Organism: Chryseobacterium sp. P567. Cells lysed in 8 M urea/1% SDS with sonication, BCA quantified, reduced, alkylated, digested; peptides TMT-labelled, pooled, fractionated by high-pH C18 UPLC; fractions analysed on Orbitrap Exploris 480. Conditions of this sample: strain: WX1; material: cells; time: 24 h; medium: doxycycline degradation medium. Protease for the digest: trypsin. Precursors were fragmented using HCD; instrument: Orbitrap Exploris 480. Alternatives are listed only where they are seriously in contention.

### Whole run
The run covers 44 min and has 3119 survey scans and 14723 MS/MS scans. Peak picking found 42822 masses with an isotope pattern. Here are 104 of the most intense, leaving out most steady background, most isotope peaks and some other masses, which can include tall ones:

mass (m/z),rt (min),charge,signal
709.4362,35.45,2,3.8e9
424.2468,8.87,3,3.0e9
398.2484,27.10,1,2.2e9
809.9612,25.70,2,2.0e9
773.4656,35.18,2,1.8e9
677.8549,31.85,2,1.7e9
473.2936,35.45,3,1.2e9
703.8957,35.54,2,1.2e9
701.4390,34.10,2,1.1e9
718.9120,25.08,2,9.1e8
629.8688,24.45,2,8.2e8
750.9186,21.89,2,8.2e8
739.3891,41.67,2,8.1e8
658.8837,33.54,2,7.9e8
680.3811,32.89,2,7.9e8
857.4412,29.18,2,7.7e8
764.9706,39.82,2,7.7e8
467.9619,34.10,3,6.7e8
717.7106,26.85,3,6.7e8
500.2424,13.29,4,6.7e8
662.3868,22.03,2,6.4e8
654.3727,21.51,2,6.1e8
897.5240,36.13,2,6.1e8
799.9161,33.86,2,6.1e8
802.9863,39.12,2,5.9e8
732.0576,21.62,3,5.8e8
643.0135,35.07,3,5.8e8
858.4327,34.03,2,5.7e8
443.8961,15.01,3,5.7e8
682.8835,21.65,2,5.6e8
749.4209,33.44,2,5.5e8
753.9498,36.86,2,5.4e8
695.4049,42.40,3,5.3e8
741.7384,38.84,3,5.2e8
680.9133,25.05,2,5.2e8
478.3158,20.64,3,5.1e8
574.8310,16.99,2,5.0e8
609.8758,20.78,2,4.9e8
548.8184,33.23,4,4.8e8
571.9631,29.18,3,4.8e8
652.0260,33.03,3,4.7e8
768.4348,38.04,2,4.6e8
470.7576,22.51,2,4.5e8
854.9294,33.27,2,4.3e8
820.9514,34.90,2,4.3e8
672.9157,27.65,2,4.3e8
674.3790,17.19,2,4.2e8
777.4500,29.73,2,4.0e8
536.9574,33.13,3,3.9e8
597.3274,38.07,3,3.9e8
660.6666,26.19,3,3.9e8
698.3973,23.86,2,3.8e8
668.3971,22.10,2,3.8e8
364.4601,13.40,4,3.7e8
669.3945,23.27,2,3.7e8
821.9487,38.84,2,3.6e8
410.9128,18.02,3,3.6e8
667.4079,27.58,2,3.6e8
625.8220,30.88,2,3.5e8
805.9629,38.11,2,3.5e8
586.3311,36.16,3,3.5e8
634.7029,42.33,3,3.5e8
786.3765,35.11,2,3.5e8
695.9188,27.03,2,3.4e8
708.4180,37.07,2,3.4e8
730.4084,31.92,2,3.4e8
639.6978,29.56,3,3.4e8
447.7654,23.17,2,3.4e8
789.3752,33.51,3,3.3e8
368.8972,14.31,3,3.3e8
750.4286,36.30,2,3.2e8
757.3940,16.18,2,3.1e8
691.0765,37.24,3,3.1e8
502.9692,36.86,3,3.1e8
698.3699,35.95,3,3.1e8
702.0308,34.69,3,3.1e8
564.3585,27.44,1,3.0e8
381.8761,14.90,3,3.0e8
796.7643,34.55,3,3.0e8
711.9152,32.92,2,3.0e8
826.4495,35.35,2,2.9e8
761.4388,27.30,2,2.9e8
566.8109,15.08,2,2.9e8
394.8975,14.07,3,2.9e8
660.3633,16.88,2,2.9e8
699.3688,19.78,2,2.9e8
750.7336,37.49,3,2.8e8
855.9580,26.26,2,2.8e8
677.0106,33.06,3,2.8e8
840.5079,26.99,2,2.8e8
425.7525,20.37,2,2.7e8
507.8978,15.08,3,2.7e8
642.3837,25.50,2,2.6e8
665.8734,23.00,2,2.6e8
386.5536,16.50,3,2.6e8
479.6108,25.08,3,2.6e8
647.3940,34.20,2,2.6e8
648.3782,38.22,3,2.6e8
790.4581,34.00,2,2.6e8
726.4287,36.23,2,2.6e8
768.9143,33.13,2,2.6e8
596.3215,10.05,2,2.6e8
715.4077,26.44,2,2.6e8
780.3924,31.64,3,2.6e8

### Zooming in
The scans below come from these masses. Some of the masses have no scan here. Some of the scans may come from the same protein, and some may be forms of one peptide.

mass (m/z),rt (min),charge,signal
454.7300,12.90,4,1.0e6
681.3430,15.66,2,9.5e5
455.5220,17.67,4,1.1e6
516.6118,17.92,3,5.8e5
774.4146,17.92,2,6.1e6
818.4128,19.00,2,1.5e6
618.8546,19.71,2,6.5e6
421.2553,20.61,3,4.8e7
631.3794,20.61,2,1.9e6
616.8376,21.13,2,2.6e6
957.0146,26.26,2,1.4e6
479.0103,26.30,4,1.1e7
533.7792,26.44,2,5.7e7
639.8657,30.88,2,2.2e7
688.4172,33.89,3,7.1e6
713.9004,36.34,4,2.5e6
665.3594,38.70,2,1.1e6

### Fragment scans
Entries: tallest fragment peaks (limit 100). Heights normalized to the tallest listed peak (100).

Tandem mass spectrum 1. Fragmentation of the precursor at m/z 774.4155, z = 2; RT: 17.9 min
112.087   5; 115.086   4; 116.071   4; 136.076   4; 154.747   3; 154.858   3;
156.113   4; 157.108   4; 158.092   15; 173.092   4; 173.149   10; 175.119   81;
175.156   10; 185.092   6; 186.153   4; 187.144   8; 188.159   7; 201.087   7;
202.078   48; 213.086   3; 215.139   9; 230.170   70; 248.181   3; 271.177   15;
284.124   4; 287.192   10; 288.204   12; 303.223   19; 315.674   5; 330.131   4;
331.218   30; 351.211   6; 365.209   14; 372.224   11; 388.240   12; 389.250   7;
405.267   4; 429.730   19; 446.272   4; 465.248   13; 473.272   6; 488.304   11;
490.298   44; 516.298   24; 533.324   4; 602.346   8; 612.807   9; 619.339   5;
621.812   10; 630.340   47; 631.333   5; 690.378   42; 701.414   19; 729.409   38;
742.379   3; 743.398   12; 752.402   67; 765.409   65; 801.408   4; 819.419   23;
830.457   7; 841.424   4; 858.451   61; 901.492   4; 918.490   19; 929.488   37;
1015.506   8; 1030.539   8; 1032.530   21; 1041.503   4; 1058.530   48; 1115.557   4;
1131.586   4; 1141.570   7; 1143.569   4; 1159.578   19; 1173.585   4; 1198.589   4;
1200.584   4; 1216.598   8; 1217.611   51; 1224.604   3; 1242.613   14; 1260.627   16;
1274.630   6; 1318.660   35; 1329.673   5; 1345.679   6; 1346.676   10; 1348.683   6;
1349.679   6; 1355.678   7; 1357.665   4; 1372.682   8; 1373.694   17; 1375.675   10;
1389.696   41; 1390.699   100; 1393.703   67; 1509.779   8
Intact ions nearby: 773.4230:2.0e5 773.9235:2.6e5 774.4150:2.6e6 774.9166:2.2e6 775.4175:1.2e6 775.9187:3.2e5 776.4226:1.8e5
Best hit: [TMT6plex]-TGQNVEAETTLR
Match confidence: 99%
Marked peaks: 175.119 -> y1, 288.204 -> y2, 389.250 -> y3, 490.298 -> y4, 619.339 -> y5, 690.378 -> y6, 819.419 -> y7, 918.490 -> y8, 1032.530 -> y9, 1217.611 -> y11, 331.218 -> b1, 388.240 -> b2, 516.298 -> b3, 630.340 -> b4, 729.409 -> b5, 858.451 -> b6, 929.488 -> b7, 1058.530 -> b8, 1159.578 -> b9, 1260.627 -> b10, 157.108 -> y1-H2O, 158.092 -> y1-NH3, 271.177 -> y2-NH3, 372.224 -> y3-NH3, 473.272 -> y4-NH3, 801.408 -> y7-H2O, 1015.506 -> y9-NH3, 1143.569 -> y10-NH3, 1200.584 -> y11-NH3, 841.424 -> b6-NH3, 1041.503 -> b8-NH3, 1141.570 -> b9-H2O, 1242.613 -> b10-H2O, 303.223 -> a1, 488.304 -> a3, 602.346 -> a4, 701.414 -> a5, 830.457 -> a6, 901.492 -> a7, 1030.539 -> a8, 1131.586 -> a9, 765.409 -> precursor-H2O^2, 173.092 -> int. EA-CO, 187.144 -> int. TL-CO, 201.087 -> int. EA, 215.139 -> int. TL, 330.131 -> int. EAE, 112.087 -> immonium R-NH3, 230.170 -> whole tag

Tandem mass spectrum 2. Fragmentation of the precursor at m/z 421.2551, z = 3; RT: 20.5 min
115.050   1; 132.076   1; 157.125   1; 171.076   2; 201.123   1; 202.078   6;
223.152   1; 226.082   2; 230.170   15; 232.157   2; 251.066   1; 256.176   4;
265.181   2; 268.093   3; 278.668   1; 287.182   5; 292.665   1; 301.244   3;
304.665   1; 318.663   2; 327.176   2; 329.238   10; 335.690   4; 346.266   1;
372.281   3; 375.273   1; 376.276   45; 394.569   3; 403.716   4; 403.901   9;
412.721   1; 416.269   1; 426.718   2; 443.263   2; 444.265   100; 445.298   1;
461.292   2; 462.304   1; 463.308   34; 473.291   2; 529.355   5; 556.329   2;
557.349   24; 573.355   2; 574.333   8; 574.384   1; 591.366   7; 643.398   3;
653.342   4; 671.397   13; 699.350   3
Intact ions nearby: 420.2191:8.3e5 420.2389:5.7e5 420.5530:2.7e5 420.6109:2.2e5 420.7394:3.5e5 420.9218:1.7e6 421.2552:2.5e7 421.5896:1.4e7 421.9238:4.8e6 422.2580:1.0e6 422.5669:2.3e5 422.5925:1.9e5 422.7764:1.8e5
Best hit: [TMT6plex]-VDINQSK[TMT6plex]
Match confidence: 99%
Marked peaks: 376.276 -> y1, 463.308 -> y2, 232.157 -> y2^2, 591.366 -> y3, 329.238 -> b1, 444.265 -> b2, 557.349 -> b3, 671.397 -> b4, 445.298 -> y2-H2O, 223.152 -> y2-H2O^2, 573.355 -> y3-H2O, 287.182 -> y3-H2O^2, 301.244 -> a1, 416.269 -> a2, 529.355 -> a3, 643.398 -> a4, 230.170 -> whole tag

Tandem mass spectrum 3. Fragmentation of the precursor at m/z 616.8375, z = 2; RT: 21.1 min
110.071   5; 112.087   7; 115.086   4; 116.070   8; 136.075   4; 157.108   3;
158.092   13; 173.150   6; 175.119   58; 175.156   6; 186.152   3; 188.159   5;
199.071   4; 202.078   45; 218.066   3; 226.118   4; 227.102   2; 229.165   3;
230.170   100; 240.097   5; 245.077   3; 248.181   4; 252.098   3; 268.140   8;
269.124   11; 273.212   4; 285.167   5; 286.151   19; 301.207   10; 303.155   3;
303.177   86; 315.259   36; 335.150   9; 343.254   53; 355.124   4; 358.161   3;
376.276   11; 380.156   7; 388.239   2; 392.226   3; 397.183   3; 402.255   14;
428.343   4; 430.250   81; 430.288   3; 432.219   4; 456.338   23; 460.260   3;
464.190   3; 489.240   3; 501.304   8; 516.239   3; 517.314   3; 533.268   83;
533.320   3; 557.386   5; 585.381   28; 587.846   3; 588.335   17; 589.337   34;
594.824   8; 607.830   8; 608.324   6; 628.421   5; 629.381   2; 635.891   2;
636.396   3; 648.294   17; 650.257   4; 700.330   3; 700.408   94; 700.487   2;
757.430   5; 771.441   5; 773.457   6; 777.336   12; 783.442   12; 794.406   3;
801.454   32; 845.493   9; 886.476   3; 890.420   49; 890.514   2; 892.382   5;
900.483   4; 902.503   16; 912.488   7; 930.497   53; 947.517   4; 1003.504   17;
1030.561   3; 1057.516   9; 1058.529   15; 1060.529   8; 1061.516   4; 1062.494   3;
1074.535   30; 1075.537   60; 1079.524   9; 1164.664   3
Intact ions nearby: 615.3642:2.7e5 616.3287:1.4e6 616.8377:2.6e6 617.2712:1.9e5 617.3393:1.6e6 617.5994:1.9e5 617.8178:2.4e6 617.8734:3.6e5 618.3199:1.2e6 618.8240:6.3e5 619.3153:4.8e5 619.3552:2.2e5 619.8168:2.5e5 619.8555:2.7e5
Best hit: [TMT6plex]-ILEDTEQR
Match confidence: 99%
Marked peaks: 175.119 -> y1, 303.177 -> y2, 432.219 -> y3, 533.268 -> y4, 648.294 -> y5, 777.336 -> y6, 890.420 -> y7, 343.254 -> b1, 456.338 -> b2, 585.381 -> b3, 700.408 -> b4, 801.454 -> b5, 930.497 -> b6, 157.108 -> y1-H2O, 158.092 -> y1-NH3, 285.167 -> y2-H2O, 286.151 -> y2-NH3, 516.239 -> y4-NH3, 783.442 -> b5-H2O, 912.488 -> b6-H2O, 315.259 -> a1, 428.343 -> a2, 557.386 -> a3, 773.457 -> a5, 902.503 -> a6, 607.830 -> precursor-H2O^2, 608.324 -> precursor-NH3^2, 245.077 -> int. ED, 358.161 -> int. LED, 112.087 -> immonium R-NH3, 230.170 -> whole tag
Likely also present: [TMT6plex]-LLEGEEC[Carbamidomethyl]R (2+), giving 335.150 -> y2, 464.190 -> y3, 650.257 -> y5, 771.441 -> b5, 892.382 -> y7, 900.483 -> b6

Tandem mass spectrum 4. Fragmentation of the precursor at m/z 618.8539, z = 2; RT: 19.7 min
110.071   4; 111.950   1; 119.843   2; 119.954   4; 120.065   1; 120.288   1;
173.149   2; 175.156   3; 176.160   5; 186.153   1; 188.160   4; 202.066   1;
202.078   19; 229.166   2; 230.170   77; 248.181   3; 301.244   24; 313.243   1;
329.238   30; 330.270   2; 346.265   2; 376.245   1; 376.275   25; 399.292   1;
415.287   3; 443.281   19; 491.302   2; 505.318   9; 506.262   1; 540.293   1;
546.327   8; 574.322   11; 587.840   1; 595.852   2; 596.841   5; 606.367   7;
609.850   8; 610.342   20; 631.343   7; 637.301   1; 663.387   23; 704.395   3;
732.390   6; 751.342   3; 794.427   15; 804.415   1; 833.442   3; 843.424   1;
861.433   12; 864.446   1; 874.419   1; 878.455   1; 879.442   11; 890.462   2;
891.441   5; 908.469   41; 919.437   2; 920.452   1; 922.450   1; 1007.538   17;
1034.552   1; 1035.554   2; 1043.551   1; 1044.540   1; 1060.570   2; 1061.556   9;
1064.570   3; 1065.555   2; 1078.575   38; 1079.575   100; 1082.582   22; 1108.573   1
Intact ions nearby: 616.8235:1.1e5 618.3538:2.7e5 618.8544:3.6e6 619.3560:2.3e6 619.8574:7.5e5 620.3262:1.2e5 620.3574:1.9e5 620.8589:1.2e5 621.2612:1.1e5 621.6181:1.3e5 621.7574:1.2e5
Best hit: [TMT6plex]-VNMGTEK[TMT6plex]
Match confidence: 99%
Marked peaks: 376.275 -> y1, 505.318 -> y2, 606.367 -> y3, 663.387 -> y4, 794.427 -> y5, 908.469 -> y6, 329.238 -> b1, 443.281 -> b2, 574.322 -> b3, 631.343 -> b4, 732.390 -> b5, 861.433 -> b6, 890.462 -> y6-H2O, 891.441 -> y6-NH3, 843.424 -> b6-H2O, 301.244 -> a1, 415.287 -> a2, 546.327 -> a3, 704.395 -> a5, 833.442 -> a6, 609.850 -> precursor-H2O^2, 610.342 -> precursor-NH3^2, 230.170 -> whole tag

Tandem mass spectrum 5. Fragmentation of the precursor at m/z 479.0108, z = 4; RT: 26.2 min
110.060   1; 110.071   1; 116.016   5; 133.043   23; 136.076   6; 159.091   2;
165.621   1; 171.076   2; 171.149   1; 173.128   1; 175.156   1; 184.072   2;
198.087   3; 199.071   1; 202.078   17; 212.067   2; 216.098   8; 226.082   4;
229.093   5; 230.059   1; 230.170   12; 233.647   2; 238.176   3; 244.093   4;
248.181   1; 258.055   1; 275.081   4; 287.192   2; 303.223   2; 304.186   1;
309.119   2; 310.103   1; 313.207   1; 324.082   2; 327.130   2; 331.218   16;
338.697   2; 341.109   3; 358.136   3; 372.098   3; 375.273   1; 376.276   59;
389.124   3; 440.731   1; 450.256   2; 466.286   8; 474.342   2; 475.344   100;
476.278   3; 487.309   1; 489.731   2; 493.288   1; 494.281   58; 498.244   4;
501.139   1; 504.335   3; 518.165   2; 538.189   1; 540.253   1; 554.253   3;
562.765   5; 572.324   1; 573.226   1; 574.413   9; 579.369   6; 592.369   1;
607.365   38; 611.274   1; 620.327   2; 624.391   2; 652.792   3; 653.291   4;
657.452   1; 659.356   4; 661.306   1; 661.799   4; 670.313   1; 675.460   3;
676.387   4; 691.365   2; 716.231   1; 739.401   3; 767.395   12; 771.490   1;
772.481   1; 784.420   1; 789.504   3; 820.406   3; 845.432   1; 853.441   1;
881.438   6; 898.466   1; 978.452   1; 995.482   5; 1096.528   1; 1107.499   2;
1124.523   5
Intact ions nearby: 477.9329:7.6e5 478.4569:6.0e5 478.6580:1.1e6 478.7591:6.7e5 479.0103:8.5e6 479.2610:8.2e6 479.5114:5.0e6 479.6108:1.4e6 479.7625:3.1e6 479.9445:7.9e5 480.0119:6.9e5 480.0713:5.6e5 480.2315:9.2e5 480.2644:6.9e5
Best hit: [TMT6plex]-TYLC[Carbamidomethyl]NNENTVVK[TMT6plex]
Match confidence: 99%
Marked peaks: 376.276 -> y1, 475.344 -> y2, 238.176 -> y2^2, 574.413 -> y3, 675.460 -> y4, 789.504 -> y5, 331.218 -> b1, 494.281 -> b2, 607.365 -> b3, 767.395 -> b4, 881.438 -> b5, 995.482 -> b6, 1124.523 -> b7, 657.452 -> y4-H2O, 771.490 -> y5-H2O, 772.481 -> y5-NH3, 978.452 -> b6-NH3, 1107.499 -> b7-NH3, 303.223 -> a1, 466.286 -> a2, 579.369 -> a3, 739.401 -> a4, 853.441 -> a5, 1096.528 -> a7, 198.087 -> int. NT-H2O, 216.098 -> int. NT, 226.082 -> int. NE-H2O, 229.093 -> int. NN, 244.093 -> int. NE, 275.081 -> int. C[Carbamidomethyl]N, 358.136 -> int. NNE, 389.124 -> int. C[Carbamidomethyl]NN, 518.165 -> int. C[Carbamidomethyl]NNE, 133.043 -> immonium C(cam), 136.076 -> immonium Y, 230.170 -> whole tag

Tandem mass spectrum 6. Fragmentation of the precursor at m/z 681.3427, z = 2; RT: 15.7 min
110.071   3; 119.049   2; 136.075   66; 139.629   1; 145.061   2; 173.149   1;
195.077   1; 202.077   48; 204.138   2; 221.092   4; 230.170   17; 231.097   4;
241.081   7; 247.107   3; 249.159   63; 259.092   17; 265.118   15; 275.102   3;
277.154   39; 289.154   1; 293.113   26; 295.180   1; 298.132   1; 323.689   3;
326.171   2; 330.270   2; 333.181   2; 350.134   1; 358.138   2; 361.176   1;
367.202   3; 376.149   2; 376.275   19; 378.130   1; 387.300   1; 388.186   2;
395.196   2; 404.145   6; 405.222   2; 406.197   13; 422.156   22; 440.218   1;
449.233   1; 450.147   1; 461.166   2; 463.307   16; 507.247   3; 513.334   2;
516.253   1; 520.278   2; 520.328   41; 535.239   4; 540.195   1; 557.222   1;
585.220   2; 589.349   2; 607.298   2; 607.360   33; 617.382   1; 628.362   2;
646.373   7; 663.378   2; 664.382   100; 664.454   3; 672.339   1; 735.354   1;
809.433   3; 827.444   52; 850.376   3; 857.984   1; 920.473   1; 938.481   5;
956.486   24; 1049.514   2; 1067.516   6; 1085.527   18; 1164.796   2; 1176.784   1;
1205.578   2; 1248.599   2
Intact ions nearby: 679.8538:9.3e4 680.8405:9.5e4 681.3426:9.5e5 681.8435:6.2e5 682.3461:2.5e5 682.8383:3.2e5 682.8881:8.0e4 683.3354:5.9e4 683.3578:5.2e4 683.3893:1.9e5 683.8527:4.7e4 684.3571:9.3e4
Best hit: IYEEYGSGSK[TMT6plex]
Match confidence: 99%
Marked peaks: 376.275 -> y1, 463.307 -> y2, 520.328 -> y3, 607.360 -> y4, 664.382 -> y5, 827.444 -> y6, 956.486 -> y7, 1085.527 -> y8, 1248.599 -> y9, 277.154 -> b2, 406.197 -> b3, 535.239 -> b4, 589.349 -> y4-H2O, 646.373 -> y5-H2O, 323.689 -> y5-H2O^2, 809.433 -> y6-H2O, 405.222 -> y6-H2O^2, 938.481 -> y7-H2O, 1067.516 -> y8-H2O, 388.186 -> b3-H2O, 249.159 -> a2, 507.247 -> a4, 672.339 -> precursor-H2O^2, 145.061 -> int. GS, 221.092 -> int. YG, 231.097 -> int. EE-CO, 241.081 -> int. EE-H2O, 259.092 -> int. EE, 265.118 -> int. YE-CO, 275.102 -> int. YE-H2O, 293.113 -> int. YE, 350.134 -> int. EYG, 404.145 -> int. YEE-H2O, 422.156 -> int. YEE, 585.220 -> int. YEEY, 136.075 -> immonium Y, 230.170 -> whole tag

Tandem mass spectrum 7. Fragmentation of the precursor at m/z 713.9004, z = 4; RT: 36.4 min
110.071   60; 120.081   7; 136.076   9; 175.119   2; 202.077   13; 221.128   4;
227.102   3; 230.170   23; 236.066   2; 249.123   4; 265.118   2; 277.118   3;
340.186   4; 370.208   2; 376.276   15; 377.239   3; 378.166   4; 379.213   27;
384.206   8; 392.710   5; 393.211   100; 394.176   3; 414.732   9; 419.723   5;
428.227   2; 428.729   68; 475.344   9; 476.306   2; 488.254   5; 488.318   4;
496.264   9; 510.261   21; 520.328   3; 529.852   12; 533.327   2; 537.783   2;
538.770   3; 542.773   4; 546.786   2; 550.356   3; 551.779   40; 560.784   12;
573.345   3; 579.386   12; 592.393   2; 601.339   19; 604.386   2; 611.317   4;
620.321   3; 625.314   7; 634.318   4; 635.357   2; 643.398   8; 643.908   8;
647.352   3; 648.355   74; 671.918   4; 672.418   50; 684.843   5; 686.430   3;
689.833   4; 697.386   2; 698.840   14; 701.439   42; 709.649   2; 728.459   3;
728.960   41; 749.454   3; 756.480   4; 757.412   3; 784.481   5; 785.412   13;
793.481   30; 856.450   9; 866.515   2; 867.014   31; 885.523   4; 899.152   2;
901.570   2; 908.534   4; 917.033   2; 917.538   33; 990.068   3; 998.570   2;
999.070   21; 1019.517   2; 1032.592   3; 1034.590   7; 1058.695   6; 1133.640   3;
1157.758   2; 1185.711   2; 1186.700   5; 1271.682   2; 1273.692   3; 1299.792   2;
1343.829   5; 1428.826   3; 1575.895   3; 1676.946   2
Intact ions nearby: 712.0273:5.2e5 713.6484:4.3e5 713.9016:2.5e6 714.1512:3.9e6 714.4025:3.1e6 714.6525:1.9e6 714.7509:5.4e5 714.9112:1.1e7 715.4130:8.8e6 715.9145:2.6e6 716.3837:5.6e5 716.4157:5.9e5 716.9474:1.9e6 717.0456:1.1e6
Best hit: [TMT6plex]-FVGDHAYTFEIGEVK[TMT6plex]PEVK[TMT6plex]
Match confidence: 99%
Marked peaks: 376.276 -> y1, 475.344 -> y2, 604.386 -> y3, 701.439 -> y4, 1058.695 -> y5, 529.852 -> y5^2, 1157.758 -> y6, 579.386 -> y6^2, 643.908 -> y7^2, 1343.829 -> y8, 672.418 -> y8^2, 728.960 -> y9^2, 793.481 -> y10^2, 867.014 -> y11^2, 917.538 -> y12^2, 999.070 -> y13^2, 1034.590 -> y14^2, 377.239 -> b1, 476.306 -> b2, 533.327 -> b3, 648.355 -> b4, 785.412 -> b5, 393.211 -> b5^2, 856.450 -> b6, 428.729 -> b6^2, 1019.517 -> b7, 510.261 -> b7^2, 560.784 -> b8^2, 634.318 -> b9^2, 698.840 -> b10^2, 784.481 -> y10-H2O^2, 908.534 -> y12-H2O^2, 990.068 -> y13-H2O^2, 384.206 -> b5-H2O^2, 419.723 -> b6-H2O^2, 551.779 -> b8-H2O^2, 625.314 -> b9-H2O^2, 689.833 -> b10-H2O^2, 709.649 -> precursor-NH3^4, 221.128 -> int. TF-CO, 227.102 -> int. PE, 249.123 -> int. TF, 265.118 -> int. YT, 277.118 -> int. FE, 378.166 -> int. TFE, 643.398 -> int. GEVK[TMT6plex], 110.071 -> immonium H, 120.081 -> immonium F, 136.076 -> immonium Y, 230.170 -> whole tag

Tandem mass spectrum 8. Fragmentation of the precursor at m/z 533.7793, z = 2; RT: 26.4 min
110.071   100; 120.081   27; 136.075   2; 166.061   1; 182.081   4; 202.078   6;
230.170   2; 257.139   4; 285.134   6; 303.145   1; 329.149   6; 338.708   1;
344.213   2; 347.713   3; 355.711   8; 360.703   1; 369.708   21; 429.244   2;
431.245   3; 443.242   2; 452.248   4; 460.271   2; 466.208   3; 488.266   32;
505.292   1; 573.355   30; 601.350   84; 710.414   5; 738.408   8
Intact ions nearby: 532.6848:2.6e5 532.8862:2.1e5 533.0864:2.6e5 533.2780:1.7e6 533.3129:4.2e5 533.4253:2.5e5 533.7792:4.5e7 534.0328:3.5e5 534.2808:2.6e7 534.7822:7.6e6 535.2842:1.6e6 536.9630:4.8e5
Best hit: [TMT6plex]-NSGIHFY
Match confidence: 98%
Marked peaks: 182.081 -> y1, 329.149 -> y2, 466.208 -> y3, 344.213 -> b1, 431.245 -> b2, 488.266 -> b3, 601.350 -> b4, 738.408 -> b5, 369.708 -> b5^2, 443.242 -> b6^2, 360.703 -> b5-H2O^2, 460.271 -> a3, 573.355 -> a4, 710.414 -> a5, 257.139 -> int. HF-CO, 285.134 -> int. HF, 110.071 -> immonium H, 120.081 -> immonium F, 136.075 -> immonium Y, 230.170 -> whole tag

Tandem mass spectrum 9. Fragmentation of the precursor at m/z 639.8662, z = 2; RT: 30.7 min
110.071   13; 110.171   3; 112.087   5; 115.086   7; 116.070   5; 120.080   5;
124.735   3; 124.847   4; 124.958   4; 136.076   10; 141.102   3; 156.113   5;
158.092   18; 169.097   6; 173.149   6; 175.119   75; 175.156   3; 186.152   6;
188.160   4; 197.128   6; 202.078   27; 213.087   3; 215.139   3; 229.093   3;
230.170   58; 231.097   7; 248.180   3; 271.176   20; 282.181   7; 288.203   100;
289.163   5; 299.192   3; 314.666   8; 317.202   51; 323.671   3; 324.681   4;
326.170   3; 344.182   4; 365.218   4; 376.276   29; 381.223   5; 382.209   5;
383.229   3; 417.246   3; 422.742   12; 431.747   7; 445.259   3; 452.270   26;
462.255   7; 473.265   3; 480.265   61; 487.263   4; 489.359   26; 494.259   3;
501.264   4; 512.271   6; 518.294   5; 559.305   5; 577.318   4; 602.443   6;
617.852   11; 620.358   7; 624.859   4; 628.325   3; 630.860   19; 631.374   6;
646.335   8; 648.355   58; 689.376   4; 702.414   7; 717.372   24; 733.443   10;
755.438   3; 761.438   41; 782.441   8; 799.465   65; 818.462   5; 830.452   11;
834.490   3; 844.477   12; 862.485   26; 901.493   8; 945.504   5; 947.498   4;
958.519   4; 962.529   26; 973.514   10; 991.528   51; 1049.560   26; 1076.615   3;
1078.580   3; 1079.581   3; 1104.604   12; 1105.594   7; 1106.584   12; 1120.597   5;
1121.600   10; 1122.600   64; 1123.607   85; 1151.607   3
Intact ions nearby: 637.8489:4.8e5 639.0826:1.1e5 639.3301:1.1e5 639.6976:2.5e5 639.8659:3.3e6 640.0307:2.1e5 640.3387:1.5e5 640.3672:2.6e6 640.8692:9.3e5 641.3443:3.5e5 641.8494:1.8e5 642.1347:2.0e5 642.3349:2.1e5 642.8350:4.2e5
Best hit: [TMT6plex]-SYPALTELR
Match confidence: 99%
Marked peaks: 175.119 -> y1, 288.203 -> y2, 417.246 -> y3, 518.294 -> y4, 631.374 -> y5, 702.414 -> y6, 799.465 -> y7, 962.529 -> y8, 317.202 -> b1, 480.265 -> b2, 577.318 -> b3, 648.355 -> b4, 761.438 -> b5, 862.485 -> b6, 991.528 -> b7, 1104.604 -> b8, 158.092 -> y1-NH3, 271.176 -> y2-NH3, 501.264 -> y4-NH3, 782.441 -> y7-NH3, 945.504 -> y8-NH3, 462.255 -> b2-H2O, 559.305 -> b3-H2O, 844.477 -> b6-H2O, 973.514 -> b7-H2O, 452.270 -> a2, 620.358 -> a4, 733.443 -> a5, 834.490 -> a6, 1076.615 -> a8, 630.860 -> precursor-H2O^2, 141.102 -> int. PA-CO, 169.097 -> int. PA, 197.128 -> int. LT-H2O, 213.087 -> int. TE-H2O, 215.139 -> int. LT, 231.097 -> int. TE, 282.181 -> int. PAL, 326.170 -> int. LTE-H2O, 344.182 -> int. LTE, 383.229 -> int. PALT, 512.271 -> int. PALTE, 112.087 -> immonium R-NH3, 136.076 -> immonium Y, 230.170 -> whole tag
Likely also present: [TMT6plex]-SQNSALAGENNLLK[TMT6plex] (3+), giving 376.276 -> y1, 445.259 -> b2, 489.359 -> y2, 602.443 -> y3, 646.335 -> b4, 717.372 -> b5, 830.452 -> b6, 901.493 -> b7, 958.519 -> b8

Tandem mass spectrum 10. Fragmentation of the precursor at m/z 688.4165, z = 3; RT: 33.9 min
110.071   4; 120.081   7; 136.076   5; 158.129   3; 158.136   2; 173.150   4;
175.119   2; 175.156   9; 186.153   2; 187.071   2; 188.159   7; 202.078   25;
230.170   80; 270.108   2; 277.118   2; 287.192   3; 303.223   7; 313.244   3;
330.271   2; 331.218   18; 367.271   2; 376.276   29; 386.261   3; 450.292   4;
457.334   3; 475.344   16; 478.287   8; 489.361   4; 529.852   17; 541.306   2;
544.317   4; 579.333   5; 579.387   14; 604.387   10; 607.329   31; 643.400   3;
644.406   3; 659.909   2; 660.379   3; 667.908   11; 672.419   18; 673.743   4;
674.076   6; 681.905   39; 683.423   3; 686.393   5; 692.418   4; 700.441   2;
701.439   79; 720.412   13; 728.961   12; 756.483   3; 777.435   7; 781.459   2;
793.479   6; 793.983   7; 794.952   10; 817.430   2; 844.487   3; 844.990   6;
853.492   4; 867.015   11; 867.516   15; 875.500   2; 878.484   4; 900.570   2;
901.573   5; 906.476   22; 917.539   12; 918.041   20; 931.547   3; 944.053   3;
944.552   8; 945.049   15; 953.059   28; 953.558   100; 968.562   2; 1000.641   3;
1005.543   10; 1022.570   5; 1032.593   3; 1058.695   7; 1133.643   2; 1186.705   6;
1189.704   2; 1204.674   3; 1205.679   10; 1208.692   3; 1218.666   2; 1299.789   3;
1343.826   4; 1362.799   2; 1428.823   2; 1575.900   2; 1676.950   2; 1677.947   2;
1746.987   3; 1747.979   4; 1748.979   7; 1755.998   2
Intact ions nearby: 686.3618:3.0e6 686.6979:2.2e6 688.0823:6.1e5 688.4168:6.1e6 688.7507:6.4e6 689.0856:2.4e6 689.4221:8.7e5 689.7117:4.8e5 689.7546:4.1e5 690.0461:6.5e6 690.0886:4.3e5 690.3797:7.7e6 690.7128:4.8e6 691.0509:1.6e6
Compared with scan 7, the neutral mass is about 789.34 Da lighter. Shared peaks include scan 7's y5, y5^2, y6^2, y8, y8^2, y9^2, y10^2 and y11^2.
Best hit: [TMT6plex]-TFEIGEVK[TMT6plex]PEVK[TMT6plex]
Match confidence: 99%
Marked peaks: 376.276 -> y1, 475.344 -> y2, 604.387 -> y3, 701.439 -> y4, 1058.695 -> y5, 529.852 -> y5^2, 579.387 -> y6^2, 1343.826 -> y8, 672.419 -> y8^2, 728.961 -> y9^2, 793.479 -> y10^2, 867.015 -> y11^2, 331.218 -> b1, 478.287 -> b2, 607.329 -> b3, 720.412 -> b4, 777.435 -> b5, 906.476 -> b6, 1005.543 -> b7, 1362.799 -> b8, 681.905 -> b8^2, 794.952 -> b10^2, 844.487 -> b11^2, 457.334 -> y2-H2O, 683.423 -> y4-H2O, 303.223 -> a1, 450.292 -> a2, 579.333 -> a3, 692.418 -> a4, 878.484 -> a6, 187.071 -> int. GE, 277.118 -> int. FE, 643.400 -> int. GEVK[TMT6plex], 120.081 -> immonium F, 230.170 -> whole tag, 793.983 -> y10^2 isotope, 844.990 -> b11^2 isotope, 867.516 -> y11^2 isotope

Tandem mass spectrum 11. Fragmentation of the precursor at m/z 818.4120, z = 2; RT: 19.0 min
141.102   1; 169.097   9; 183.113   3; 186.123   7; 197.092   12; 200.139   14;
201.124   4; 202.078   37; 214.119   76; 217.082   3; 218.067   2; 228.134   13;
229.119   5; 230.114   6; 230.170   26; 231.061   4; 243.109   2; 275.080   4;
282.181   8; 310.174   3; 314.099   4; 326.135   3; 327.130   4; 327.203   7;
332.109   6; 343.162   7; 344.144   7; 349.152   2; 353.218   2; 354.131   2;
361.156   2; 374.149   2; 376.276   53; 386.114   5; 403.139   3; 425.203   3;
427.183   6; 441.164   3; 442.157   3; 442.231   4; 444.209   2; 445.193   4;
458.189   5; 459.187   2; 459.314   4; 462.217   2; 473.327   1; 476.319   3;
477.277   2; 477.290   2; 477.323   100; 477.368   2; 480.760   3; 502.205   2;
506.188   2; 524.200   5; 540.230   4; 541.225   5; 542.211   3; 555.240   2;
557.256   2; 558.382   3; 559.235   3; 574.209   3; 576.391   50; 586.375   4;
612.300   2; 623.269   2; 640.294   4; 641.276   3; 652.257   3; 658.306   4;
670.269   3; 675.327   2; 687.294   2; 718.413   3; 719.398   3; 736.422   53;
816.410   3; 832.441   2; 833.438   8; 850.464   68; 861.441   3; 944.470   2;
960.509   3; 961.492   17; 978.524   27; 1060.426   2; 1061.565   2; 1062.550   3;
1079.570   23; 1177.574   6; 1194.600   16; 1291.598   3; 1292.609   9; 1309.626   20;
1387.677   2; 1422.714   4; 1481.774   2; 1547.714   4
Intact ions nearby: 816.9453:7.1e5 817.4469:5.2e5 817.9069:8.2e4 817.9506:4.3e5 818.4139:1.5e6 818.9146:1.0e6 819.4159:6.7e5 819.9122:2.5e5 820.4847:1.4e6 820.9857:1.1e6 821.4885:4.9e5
Best hit: VNLDDTQNC[Carbamidomethyl]VTK[TMT6plex]
Match confidence: 99%
Marked peaks: 376.276 -> y1, 477.323 -> y2, 576.391 -> y3, 736.422 -> y4, 850.464 -> y5, 978.524 -> y6, 1079.570 -> y7, 1194.600 -> y8, 1309.626 -> y9, 1422.714 -> y10, 214.119 -> b2, 327.203 -> b3, 442.231 -> b4, 557.256 -> b5, 658.306 -> b6, 459.314 -> y2-H2O, 558.382 -> y3-H2O, 718.413 -> y4-H2O, 719.398 -> y4-NH3, 833.438 -> y5-NH3, 960.509 -> y6-H2O, 961.492 -> y6-NH3, 480.760 -> y6-H2O^2, 1061.565 -> y7-H2O, 1062.550 -> y7-NH3, 1177.574 -> y8-NH3, 1292.609 -> y9-NH3, 197.092 -> b2-NH3, 310.174 -> b3-NH3, 425.203 -> b4-NH3, 540.230 -> b5-NH3, 640.294 -> b6-H2O, 641.276 -> b6-NH3, 186.123 -> a2, 183.113 -> int. VT-H2O, 200.139 -> int. NL-CO, 201.124 -> int. VT, 217.082 -> int. DT, 228.134 -> int. NL, 229.119 -> int. LD, 230.114 -> int. TQ, 231.061 -> int. DD, 243.109 -> int. QN, 275.080 -> int. NC[Carbamidomethyl], 314.099 -> int. DDT-H2O, 332.109 -> int. DDT, 343.162 -> int. NLD, 344.144 -> int. LDD, 361.156 -> int. C[Carbamidomethyl]VT, 374.149 -> int. NC[Carbamidomethyl]V, 403.139 -> int. QNC[Carbamidomethyl], 445.193 -> int. LDDT, 458.189 -> int. NLDD, 459.187 -> int. DTQN, 502.205 -> int. QNC[Carbamidomethyl]V, 230.170 -> whole tag

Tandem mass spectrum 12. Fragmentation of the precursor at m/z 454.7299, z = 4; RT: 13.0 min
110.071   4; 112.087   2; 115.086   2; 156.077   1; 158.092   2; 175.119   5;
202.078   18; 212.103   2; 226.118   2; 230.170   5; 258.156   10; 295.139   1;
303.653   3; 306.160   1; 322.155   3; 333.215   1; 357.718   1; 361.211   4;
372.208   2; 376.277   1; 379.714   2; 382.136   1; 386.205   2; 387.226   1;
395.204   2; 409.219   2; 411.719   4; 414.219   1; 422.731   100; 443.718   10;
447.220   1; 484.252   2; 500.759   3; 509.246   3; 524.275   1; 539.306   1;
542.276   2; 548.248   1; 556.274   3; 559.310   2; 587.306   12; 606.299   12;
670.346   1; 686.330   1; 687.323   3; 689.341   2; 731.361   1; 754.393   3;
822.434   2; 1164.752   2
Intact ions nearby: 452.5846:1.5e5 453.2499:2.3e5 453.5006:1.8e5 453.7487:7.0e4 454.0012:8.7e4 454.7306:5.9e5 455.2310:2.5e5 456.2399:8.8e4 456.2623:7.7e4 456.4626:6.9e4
Best hit: K[TMT6plex]M[Oxidation]HEDPQVPNYGR
Match confidence: 60%
Alternative assignments: [TMT6plex]-KM[Oxidation]HEDPQVPNYGR, 30%
The fragments leave the site open.
Marked peaks under the best match: 175.119 -> y1, 395.204 -> y3, 509.246 -> y4, 606.299 -> y5, 303.653 -> y5^2, 386.205 -> b4^2, 443.718 -> b5^2, 556.274 -> b7^2, 158.092 -> y1-NH3, 295.139 -> y5-NH3^2, 822.434 -> b5-CH4SO, 110.071 -> immonium H, 112.087 -> immonium R-NH3, 230.170 -> whole tag

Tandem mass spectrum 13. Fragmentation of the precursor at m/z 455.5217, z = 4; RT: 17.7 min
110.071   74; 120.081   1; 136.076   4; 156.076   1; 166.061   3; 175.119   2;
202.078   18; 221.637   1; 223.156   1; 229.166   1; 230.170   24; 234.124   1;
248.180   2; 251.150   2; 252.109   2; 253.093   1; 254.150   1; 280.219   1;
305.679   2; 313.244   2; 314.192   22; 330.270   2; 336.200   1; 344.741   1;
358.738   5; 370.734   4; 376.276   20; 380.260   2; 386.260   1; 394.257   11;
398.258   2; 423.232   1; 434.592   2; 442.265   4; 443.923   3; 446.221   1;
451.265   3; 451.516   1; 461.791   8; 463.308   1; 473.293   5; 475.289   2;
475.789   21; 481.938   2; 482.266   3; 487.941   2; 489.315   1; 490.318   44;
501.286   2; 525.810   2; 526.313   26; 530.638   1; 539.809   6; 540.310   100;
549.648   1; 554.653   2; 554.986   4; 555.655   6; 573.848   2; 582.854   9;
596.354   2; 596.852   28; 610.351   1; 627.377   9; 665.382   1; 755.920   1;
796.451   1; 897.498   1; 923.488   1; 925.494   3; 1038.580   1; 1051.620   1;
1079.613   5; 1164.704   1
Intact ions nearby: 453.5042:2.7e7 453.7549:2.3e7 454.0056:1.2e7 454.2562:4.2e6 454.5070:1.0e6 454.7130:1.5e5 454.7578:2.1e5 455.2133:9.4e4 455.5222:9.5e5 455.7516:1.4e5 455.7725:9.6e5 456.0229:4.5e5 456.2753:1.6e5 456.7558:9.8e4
Best hit: [TMT6plex]-K[TMT6plex]EAYEIHNK[TMT6plex]
Match confidence: 99%
Marked peaks: 376.276 -> y1, 490.318 -> y2, 627.377 -> y3, 314.192 -> y3^2, 370.734 -> y4^2, 358.738 -> b2^2, 394.257 -> b3^2, 475.789 -> b4^2, 1079.613 -> b5, 540.310 -> b5^2, 596.852 -> b6^2, 665.382 -> b7^2, 443.923 -> b7^3, 481.938 -> b8^3, 473.293 -> y2-NH3, 610.351 -> y3-NH3, 305.679 -> y3-NH3^2, 1051.620 -> a5, 451.265 -> precursor-NH3^4, 223.156 -> int. IH-CO, 251.150 -> int. IH, 252.109 -> int. HN, 110.071 -> immonium H, 136.076 -> immonium Y, 230.170 -> whole tag, 451.516 -> precursor-NH3^4 isotope

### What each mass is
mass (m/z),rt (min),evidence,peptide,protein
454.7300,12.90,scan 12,K[TMT6plex]M[Oxidation]HEDPQVPNYGR (site uncertain),map
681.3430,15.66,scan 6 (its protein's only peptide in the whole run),IYEEYGSGSK[TMT6plex],porU (rests on one peptide)
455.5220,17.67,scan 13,[TMT6plex]-K[TMT6plex]EAYEIHNK[TMT6plex],dapA
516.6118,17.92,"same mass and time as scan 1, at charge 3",[TMT6plex]-TGQNVEAETTLR,a variant or close relative of dapA
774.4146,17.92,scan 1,[TMT6plex]-TGQNVEAETTLR,a variant or close relative of dapA
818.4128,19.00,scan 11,VNLDDTQNC[Carbamidomethyl]VTK[TMT6plex],PKD domain-containing protein (A0A411DN53)
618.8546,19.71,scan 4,[TMT6plex]-VNMGTEK[TMT6plex],a variant or close relative of map
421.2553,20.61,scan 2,[TMT6plex]-VDINQSK[TMT6plex],PKD domain-containing protein (A0A411DN53)
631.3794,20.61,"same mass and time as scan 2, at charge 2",[TMT6plex]-VDINQSK[TMT6plex],PKD domain-containing protein (A0A411DN53)
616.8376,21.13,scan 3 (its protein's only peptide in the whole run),[TMT6plex]-ILEDTEQR,Tetratricopeptide repeat protein (A0A411DQR8) (rests on one peptide)
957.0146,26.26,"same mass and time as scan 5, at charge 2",[TMT6plex]-TYLC[Carbamidomethyl]NNENTVVK[TMT6plex],PKD domain-containing protein (A0A411DN53)
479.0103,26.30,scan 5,[TMT6plex]-TYLC[Carbamidomethyl]NNENTVVK[TMT6plex],PKD domain-containing protein (A0A411DN53)
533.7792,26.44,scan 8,[TMT6plex]-NSGIHFY,PKD domain-containing protein (A0A411DN53)
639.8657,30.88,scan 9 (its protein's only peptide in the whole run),[TMT6plex]-SYPALTELR,Amino acid adenylation domain-containing protein (A0AAD1DWC7) (rests on one peptide)
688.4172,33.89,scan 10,[TMT6plex]-TFEIGEVK[TMT6plex]PEVK[TMT6plex],map
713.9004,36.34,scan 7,[TMT6plex]-FVGDHAYTFEIGEVK[TMT6plex]PEVK[TMT6plex],map
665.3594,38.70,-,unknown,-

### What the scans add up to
- Scans 1 and 13: 2 peptides of 4-hydroxy-tetrahydrodipicolinate synthase (dapA, A0A1Z3W8C1, Chryseobacterium indologenes) or of its close relatives.
- Scans 2, 5, 8 and 11: 4 peptides of PKD domain-containing protein (EU348_11675, A0A411DN53, Chryseobacterium indologenes). These scans cover residues 80-86, 245-256 and 285-303 of its 303 residues.
- Scans 4, 7, 10 and 12: 4 peptides of Methionine aminopeptidase (map, A0A1Z3VZG4, Chryseobacterium indologenes) or of its close relatives.